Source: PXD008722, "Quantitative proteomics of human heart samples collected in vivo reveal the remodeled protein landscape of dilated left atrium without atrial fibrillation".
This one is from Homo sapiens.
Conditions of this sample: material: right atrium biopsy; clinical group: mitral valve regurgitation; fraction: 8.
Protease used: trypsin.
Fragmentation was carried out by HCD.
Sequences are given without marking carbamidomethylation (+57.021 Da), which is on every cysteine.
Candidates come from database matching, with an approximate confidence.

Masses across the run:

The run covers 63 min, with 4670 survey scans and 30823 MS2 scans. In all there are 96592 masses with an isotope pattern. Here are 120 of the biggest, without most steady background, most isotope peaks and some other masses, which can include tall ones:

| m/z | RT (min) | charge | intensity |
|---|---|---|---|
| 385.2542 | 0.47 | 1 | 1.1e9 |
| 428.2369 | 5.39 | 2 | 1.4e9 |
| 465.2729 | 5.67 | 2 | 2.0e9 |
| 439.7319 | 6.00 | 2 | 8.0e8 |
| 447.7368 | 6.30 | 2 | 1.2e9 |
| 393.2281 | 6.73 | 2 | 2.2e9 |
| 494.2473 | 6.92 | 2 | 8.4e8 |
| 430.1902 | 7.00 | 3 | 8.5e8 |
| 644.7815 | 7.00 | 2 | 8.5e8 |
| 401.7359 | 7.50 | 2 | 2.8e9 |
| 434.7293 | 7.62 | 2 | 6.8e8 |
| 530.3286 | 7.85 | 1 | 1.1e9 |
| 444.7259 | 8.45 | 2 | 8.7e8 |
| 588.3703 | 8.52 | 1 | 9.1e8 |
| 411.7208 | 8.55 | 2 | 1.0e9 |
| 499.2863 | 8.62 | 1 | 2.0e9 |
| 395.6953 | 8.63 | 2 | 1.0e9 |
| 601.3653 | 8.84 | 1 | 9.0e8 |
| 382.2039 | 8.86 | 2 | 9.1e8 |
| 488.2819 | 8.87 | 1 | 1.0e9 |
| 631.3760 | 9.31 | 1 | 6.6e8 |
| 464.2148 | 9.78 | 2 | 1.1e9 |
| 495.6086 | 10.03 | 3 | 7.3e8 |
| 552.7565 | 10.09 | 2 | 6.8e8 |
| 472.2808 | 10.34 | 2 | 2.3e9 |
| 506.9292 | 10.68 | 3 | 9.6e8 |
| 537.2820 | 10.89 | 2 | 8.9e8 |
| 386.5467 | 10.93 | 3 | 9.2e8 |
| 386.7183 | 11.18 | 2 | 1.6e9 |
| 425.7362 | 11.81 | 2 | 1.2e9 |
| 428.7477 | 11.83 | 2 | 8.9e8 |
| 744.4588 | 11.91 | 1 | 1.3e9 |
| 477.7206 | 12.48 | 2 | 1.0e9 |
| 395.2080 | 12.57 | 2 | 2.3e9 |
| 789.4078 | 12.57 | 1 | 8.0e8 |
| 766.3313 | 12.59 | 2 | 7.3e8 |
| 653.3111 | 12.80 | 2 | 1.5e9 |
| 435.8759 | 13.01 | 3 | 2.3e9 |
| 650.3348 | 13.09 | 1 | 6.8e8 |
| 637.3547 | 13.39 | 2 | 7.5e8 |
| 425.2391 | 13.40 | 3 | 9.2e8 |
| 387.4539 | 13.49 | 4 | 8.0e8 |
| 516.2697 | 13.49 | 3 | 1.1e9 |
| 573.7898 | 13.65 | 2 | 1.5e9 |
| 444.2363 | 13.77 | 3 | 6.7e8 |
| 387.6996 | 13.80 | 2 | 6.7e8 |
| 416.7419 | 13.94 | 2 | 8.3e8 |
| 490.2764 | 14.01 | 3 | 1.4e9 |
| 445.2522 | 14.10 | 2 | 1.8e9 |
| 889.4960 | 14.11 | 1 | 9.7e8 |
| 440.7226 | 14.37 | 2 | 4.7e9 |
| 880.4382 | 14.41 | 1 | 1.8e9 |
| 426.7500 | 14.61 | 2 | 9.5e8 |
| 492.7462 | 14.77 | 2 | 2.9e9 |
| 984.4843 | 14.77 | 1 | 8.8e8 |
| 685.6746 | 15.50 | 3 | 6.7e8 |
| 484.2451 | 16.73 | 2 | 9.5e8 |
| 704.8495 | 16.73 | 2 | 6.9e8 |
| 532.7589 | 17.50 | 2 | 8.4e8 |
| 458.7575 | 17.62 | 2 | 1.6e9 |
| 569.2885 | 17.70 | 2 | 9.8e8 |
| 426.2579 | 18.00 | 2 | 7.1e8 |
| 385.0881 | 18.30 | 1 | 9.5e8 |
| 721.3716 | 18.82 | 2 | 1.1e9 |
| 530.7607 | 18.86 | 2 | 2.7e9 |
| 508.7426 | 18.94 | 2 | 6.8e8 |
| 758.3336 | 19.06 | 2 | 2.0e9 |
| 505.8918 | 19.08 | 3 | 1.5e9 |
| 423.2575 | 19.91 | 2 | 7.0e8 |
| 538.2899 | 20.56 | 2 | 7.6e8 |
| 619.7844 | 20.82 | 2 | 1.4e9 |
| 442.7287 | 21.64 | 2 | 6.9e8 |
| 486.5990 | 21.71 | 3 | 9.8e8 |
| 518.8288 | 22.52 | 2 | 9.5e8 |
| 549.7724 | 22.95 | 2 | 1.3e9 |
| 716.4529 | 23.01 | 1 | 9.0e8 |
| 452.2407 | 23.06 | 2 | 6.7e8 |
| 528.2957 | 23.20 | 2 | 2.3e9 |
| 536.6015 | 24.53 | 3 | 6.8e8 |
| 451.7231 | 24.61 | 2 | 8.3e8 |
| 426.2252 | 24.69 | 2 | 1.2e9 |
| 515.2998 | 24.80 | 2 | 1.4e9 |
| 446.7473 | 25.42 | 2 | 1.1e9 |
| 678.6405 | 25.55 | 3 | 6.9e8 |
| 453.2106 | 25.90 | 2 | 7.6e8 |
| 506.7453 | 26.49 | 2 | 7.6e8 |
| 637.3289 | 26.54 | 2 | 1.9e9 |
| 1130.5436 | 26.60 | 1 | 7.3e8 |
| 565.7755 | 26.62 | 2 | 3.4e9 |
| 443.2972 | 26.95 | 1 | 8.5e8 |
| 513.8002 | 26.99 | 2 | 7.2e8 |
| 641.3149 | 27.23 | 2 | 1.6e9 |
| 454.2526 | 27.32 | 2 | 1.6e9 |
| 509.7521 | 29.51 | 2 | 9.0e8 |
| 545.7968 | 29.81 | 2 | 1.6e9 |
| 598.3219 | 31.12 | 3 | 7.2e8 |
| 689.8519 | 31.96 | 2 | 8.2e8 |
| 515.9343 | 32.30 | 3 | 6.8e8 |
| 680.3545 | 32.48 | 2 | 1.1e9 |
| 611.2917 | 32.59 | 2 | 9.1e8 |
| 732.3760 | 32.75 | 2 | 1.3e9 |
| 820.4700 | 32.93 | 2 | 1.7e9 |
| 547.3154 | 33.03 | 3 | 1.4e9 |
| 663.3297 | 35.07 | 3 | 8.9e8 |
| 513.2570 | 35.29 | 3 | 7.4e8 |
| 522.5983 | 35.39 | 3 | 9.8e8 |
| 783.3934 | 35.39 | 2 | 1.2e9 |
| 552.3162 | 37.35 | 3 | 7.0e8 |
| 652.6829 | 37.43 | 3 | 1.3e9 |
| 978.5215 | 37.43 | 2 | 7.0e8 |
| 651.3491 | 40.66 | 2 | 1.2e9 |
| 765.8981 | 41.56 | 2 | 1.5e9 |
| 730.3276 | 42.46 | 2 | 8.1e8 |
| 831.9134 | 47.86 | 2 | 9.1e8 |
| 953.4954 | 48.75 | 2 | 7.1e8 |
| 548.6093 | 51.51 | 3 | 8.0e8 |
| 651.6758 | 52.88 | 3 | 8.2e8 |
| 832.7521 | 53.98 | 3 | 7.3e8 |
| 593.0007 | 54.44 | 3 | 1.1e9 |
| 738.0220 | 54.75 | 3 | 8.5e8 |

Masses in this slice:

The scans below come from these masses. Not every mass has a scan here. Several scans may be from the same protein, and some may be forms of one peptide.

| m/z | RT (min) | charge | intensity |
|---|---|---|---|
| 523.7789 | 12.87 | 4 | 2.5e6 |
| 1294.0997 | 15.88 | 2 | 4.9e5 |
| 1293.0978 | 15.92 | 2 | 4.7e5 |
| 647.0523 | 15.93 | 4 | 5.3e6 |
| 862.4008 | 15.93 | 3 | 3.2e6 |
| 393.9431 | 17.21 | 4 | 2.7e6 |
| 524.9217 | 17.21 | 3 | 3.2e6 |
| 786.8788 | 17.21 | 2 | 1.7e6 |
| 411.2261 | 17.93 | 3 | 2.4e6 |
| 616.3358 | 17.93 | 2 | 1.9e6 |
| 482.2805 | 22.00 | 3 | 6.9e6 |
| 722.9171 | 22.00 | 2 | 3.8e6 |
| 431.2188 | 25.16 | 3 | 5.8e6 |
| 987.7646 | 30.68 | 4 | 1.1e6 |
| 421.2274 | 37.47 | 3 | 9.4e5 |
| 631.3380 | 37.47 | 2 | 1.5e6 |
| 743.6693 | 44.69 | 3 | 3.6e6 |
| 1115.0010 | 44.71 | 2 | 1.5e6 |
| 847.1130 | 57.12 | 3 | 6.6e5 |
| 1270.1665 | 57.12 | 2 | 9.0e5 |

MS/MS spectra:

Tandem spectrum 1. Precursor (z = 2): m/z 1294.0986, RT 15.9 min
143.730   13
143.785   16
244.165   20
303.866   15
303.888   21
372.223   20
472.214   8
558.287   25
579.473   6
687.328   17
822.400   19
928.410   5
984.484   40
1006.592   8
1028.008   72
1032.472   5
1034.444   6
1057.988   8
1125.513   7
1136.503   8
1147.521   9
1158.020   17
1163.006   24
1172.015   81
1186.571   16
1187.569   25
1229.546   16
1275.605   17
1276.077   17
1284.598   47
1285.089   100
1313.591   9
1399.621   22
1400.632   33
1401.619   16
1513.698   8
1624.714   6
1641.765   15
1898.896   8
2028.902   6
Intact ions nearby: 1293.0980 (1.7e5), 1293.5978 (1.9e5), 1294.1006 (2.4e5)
Peak identities: y2 +PK (244.165), y4 +GA (372.223), y6 +GE (558.287), y7 +E (687.328), y10 +N(+0.98)MV (1032.472), y13 +SGH (1313.591), y14 +S (1400.632), y15 +I (1513.698), y16 +Q (1641.765), y18 +KE (1898.896), y20^2 +SE (1057.988), b4 (472.214), b10 (1186.571), b18 (2028.902), b21^2 +GEG (1136.503), b22^2 +A (1172.015), y16-NH3 (1624.714), b8-NH3 (928.410), b13-H2O (1399.621), b19-H2O^2 (1034.444), b22-H2O^2 (1163.006), precursor-H2O^2 (1284.598), precursor-NH3^2 (1285.089), b10 isotope (1187.569)
Top hit: NKNDSEKEQISSGHN(+0.98)MVEGEGAPK at M+1 [probable, 90%]

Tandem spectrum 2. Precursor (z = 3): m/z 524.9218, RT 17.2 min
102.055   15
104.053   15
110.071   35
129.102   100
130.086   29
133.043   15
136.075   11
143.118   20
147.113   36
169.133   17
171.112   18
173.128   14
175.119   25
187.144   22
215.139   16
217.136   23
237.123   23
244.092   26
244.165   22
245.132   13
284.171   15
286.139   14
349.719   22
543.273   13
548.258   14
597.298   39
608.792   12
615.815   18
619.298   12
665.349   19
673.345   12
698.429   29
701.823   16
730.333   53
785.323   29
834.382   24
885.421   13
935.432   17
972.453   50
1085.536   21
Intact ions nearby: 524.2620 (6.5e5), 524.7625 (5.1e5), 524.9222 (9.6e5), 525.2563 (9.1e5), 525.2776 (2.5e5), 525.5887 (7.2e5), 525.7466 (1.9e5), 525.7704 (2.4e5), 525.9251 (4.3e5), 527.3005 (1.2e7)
Peak identities: y1 +K (147.113), y2 +H (284.171), y5 +PSE (597.298), y7 +CK (885.421), y8 +S (972.453), y9 +L (1085.536), y9^2 (543.273), y10^2 +M (608.792), y12^2 +DA (701.823), y13^2 +G (730.333), b2 +LG (171.112), b3 +D (286.139), y1-H2O (129.102), y1-NH3 (130.086), a2 (143.118), internal ML-CO (217.136), internal GDA (244.092), internal ML (245.132), imm. E (102.055), imm. M (104.053), imm. H (110.071), imm. C(cam) (133.043)
Top hit: LGDAMLSCKPSEHK [secure, 99%]

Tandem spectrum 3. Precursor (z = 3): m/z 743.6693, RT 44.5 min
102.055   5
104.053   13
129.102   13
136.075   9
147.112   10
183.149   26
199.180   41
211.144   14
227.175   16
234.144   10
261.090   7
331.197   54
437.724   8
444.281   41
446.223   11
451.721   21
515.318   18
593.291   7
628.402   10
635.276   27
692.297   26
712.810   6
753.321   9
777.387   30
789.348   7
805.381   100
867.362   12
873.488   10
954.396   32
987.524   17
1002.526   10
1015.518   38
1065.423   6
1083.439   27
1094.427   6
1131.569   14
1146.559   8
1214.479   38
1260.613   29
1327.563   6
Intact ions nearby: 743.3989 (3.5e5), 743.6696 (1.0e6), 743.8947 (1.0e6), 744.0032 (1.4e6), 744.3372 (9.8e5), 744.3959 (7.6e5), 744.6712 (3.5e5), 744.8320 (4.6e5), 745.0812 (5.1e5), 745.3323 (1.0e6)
Peak identities: y1 +K (147.112), y2 +S (234.144), y3 +P (331.197), y4 +D (446.223), y5 +F (593.291), y6 +C (753.321), y7 +N (867.362), y8 +S (954.396), y9 +E (1083.439), y10 +M (1214.479), y11 +I (1327.563), y12^2 +P (712.810), b5 (635.276), b6 +G (692.297), b7 +L (805.381), b8^2 +P (451.721), b9 +I (1015.518), b10 +M (1146.559), y1-H2O (129.102), y9-H2O (1065.423), y14-NH3^2 (789.348), a7 (777.387), a9 (987.524), internal LP-CO (183.149), internal LP (211.144), internal ME (261.090), imm. E (102.055), imm. M (104.053), imm. Y (136.075)
Top hit: YREAN(+0.98)GLPIMESNCFDPSK [probable, 95%]

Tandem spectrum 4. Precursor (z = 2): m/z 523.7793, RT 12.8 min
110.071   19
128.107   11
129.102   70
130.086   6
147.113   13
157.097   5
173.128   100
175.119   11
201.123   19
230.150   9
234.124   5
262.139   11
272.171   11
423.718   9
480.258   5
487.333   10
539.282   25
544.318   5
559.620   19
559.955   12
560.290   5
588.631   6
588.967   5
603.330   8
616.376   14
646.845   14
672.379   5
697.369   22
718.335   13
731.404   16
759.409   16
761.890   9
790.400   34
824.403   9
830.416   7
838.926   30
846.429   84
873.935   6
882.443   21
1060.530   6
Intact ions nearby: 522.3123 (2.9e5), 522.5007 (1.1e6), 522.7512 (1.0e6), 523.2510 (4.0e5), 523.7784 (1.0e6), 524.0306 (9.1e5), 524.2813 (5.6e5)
Peak identities: y1 +K (147.113), y4 +ALR (487.333), y5 +E (616.376), y6 +D (731.404), y7 +D (846.429), y7^2 (423.718), y8^2 +I (480.258), b2 +SI (201.123), y1-H2O (129.102), y1-NH3 (130.086), a2 (173.128)
Top hit: SIDDEALRK [secure, 99%]

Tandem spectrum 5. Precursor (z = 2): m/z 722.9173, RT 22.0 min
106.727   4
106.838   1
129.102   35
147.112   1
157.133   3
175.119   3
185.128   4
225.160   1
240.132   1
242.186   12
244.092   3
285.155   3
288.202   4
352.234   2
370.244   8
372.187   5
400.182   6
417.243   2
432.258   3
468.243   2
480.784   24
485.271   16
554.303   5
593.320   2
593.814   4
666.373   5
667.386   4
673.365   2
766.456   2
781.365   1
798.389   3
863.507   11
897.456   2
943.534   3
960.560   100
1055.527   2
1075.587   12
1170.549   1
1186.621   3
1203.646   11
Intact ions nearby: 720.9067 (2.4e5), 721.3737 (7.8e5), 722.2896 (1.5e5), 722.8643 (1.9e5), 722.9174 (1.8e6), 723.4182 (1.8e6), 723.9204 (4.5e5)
Peak identities: y1 +R (175.119), y2 +L (288.202), y3 +E (417.243), y4 +H (554.303), y5 +I (667.386), y6 +V (766.456), y7 +P (863.507), y7^2 (432.258), y8 +P (960.560), y8^2 (480.784), y9 +D (1075.587), y10 +Q (1203.646), y11^2 +K (666.373), b2 +LK (242.186), b3 +Q (370.244), b4 +D (485.271), y8-NH3 (943.534), y10-NH3 (1186.621), y10-H2O^2 (593.320), y10-NH3^2 (593.814), b2-NH3 (225.160), b3-H2O (352.234), b4-NH3 (468.243), internal QD (244.092), internal KQD (372.187), internal PPVIHE (673.365)
Top hit: LKQDPPVIHELR [secure, 99%]

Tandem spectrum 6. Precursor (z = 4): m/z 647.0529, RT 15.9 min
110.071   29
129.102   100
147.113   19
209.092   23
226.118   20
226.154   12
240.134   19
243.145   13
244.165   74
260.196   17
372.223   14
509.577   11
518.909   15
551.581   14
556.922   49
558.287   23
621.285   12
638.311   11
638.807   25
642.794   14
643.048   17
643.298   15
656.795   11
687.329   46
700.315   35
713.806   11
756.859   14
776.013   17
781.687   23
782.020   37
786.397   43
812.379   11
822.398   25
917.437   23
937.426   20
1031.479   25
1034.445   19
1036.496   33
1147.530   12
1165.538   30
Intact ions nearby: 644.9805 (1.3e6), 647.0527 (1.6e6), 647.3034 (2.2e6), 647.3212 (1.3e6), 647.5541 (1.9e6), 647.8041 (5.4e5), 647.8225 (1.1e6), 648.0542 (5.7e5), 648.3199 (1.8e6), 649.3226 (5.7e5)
Peak identities: y1 +K (147.113), y2 +P (244.165), y4 +GA (372.223), y6 +GE (558.287), y7 +E (687.329), y8 +V (786.397), y9 +M (917.437), y10 +N (1031.479), y13^2 +SGH (656.795), y14^2 +S (700.315), y15^2 +I (756.859), y22^3 (781.687), b2 +NK (243.145), b14^3 (518.909), b15^3 +N (556.922), y1-H2O (129.102), y2-H2O (226.154), y16-NH3^2 (812.379), b2-NH3 (226.118), b19-NH3^2 (1034.445), precursor-NH3^4 (642.794), imm. H (110.071), precursor-NH3^4 isotope (643.048), precursor-NH3^4 2nd isotope (643.298), y22^3 isotope (782.020)
Top hit: NKNDSEKEQISSGHNMVEGEGAPK [secure, 99%]
Further peaks fit a co-eluting peptide: KEVDGMGTSEIK (2+, m/z 647.32): y2 (260.196), y8 (822.398), y9 (937.426), y10 (1036.496), b11 (1147.530), y11 (1165.538)

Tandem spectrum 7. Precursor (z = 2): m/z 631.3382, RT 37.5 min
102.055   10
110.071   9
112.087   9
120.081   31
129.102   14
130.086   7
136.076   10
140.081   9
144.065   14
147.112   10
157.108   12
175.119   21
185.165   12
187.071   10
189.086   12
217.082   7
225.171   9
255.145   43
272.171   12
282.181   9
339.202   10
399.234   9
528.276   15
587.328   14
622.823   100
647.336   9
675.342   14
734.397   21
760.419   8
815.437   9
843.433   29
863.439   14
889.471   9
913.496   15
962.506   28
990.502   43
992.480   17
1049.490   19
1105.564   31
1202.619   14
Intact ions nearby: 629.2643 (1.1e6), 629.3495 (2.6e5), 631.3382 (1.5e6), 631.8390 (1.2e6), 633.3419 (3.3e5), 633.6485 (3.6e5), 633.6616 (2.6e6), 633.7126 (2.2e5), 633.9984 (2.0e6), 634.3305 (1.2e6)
Peak identities: y1 +R (175.119), y2 +P (272.171), y5 +PAF (587.328), y6 +F (734.397), y7 +E (863.439), y8 +E (992.480), y9 +L (1105.564), b3 +RLE (399.234), b4 +E (528.276), b5 +F (675.342), b7 +PA (843.433), b8 +F (990.502), y1-H2O (157.108), y2-NH3 (255.145), a7 (815.437), a8 (962.506), precursor-NH3^2 (622.823), imm. E (102.055), imm. R-NH3 (112.087), imm. F (120.081)
Top hit: RLEEFPAFPR [secure, 99%]

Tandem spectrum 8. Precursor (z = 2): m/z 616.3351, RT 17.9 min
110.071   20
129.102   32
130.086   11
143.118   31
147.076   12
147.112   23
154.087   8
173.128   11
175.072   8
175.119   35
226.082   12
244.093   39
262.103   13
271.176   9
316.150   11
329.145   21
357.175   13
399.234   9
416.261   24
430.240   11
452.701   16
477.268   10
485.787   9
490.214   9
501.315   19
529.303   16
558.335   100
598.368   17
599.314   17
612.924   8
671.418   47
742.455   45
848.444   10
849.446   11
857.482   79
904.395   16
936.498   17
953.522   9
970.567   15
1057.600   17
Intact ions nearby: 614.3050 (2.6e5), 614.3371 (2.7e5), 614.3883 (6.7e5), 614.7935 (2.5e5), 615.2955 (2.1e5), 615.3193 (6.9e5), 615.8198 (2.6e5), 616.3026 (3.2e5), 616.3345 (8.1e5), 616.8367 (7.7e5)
Peak identities: y1 +K (147.112), y4 +PTR (501.315), y5 +G (558.335), y6 +L (671.418), y7 +A (742.455), y8 +D (857.482), y9 +L (970.567), y9^2 (485.787), y10 +S (1057.600), y10^2 (529.303), b2 +SS (175.072), b3 +S (262.103), b5 +LD (490.214), y1-H2O (129.102), y1-NH3 (130.086), b3-H2O (244.093), b4-H2O (357.175), a2 (147.076), internal SLD (316.150)
Top hit: SSSLDALGPTRK [secure, 99%]

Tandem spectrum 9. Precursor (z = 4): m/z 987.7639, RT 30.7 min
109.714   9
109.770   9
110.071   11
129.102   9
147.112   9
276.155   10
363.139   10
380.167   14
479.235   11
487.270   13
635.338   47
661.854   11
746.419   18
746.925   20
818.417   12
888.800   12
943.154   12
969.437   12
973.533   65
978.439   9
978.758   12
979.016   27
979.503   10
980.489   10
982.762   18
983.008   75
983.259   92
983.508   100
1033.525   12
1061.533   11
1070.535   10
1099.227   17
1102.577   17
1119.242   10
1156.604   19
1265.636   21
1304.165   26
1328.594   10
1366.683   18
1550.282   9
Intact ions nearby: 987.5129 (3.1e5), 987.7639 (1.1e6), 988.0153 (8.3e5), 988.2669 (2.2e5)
Peak identities: y1 +K (147.112), y2 +E (276.155), y5 +PYV (635.338), y8 +PQL (973.533), y8^2 (487.270), y9 +E (1102.577), y10 +Y (1265.636), y11 +T (1366.683), y20^3 (818.417), y22^2 +PG (1304.165), y27^3 (1033.525), y30^3 +LKQ (1156.604), b3 +QNH (380.167), b4 +V (479.235), y1-H2O (129.102), b3-NH3 (363.139), b12-NH3^2 (661.854), precursor-H2O^4 (982.762), precursor-NH3^4 (983.008), imm. H (110.071), precursor-NH3^4 isotope (983.259), precursor-NH3^4 2nd isotope (983.508)
Top hit: QNHVLKQPAVSHPGHRPDKEPNLTYEPQLPYVEK at M+2 [probable, 85%]

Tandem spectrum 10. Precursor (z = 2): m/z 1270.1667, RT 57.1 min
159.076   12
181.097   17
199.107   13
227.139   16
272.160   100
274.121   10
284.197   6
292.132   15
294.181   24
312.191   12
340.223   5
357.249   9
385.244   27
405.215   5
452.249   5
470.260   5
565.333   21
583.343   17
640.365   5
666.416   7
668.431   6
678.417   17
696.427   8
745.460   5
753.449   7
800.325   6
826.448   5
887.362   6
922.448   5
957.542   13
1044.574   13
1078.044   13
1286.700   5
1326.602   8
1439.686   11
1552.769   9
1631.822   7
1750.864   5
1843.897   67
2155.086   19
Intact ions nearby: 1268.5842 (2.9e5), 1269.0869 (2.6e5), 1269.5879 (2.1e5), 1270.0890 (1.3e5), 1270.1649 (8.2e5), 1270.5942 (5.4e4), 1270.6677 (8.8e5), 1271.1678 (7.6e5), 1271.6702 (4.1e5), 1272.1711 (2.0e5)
Peak identities: y2 +CL (292.132), y3 +L (405.215), y6 +KVI (745.460), y8 +PD (957.542), y9 +S (1044.574), y11 +EI (1286.700), y14 +TED (1631.822), y16 +PD (1843.897), y16^2 (922.448), y19 +PTI (2155.086), y19^2 (1078.044), b2 +SA (159.076), b3 +L (272.160), b4 +L (385.244), b6 +PT (583.343), b7 +I (696.427), y2-H2O (274.121), b6-H2O (565.333), b7-H2O (678.417), a4 (357.249), a7 (668.431), internal PT-H2O (181.097), internal PT (199.107), internal LPT-H2O (294.181), internal LPT (312.191), internal PDKVIL (666.416)
Top hit: SALLPTIPDTEDEISPDKVILCL [secure, 99%]

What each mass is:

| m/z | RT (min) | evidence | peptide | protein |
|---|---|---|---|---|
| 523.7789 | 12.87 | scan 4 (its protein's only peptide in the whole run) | SIDDEALRK | MTMR9 (rests on one peptide) |
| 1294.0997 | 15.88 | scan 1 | NKNDSEKEQISSGHN(+0.98)MVEGEGAPK at M+1 | FBXO40 |
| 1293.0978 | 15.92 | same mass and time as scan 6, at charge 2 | NKNDSEKEQISSGHNMVEGEGAPK | FBXO40 |
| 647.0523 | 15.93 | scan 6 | NKNDSEKEQISSGHNMVEGEGAPK | FBXO40 |
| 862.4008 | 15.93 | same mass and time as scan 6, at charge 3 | NKNDSEKEQISSGHNMVEGEGAPK | FBXO40 |
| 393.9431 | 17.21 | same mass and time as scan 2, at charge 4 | LGDAMLSCKPSEHK | FBXO40 |
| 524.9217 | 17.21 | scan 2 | LGDAMLSCKPSEHK | FBXO40 |
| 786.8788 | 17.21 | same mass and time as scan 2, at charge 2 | LGDAMLSCKPSEHK | FBXO40 |
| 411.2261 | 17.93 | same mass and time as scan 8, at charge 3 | SSSLDALGPTRK | C1orf198 |
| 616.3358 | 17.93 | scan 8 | SSSLDALGPTRK | C1orf198 |
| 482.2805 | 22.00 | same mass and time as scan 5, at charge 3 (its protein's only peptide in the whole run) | LKQDPPVIHELR | DNAJB4 (rests on one peptide) |
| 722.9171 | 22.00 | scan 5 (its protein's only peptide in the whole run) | LKQDPPVIHELR | DNAJB4 (rests on one peptide) |
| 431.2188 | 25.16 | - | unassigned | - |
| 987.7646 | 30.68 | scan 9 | QNHVLKQPAVSHPGHRPDKEPNLTYEPQLPYVEK at M+2 | TJP1 |
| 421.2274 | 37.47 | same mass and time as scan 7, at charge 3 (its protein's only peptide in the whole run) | RLEEFPAFPR | SNX15 (rests on one peptide) |
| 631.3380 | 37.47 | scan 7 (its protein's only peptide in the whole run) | RLEEFPAFPR | SNX15 (rests on one peptide) |
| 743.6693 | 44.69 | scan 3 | YREAN(+0.98)GLPIMESNCFDPSK | NDUFB11 |
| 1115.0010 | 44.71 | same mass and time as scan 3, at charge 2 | YREAN(+0.98)GLPIMESNCFDPSK | NDUFB11 |
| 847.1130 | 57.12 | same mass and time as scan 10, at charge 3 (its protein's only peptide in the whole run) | SALLPTIPDTEDEISPDKVILCL | CRBN (rests on one peptide) |
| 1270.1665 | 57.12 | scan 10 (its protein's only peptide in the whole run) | SALLPTIPDTEDEISPDKVILCL | CRBN (rests on one peptide) |

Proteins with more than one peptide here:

- Scans 1, 2 and 6: 2 peptides of F-box only protein 40 (FBXO40, Q9UH90). These scans cover residues 242-265 and 363-376 of its 709 residues.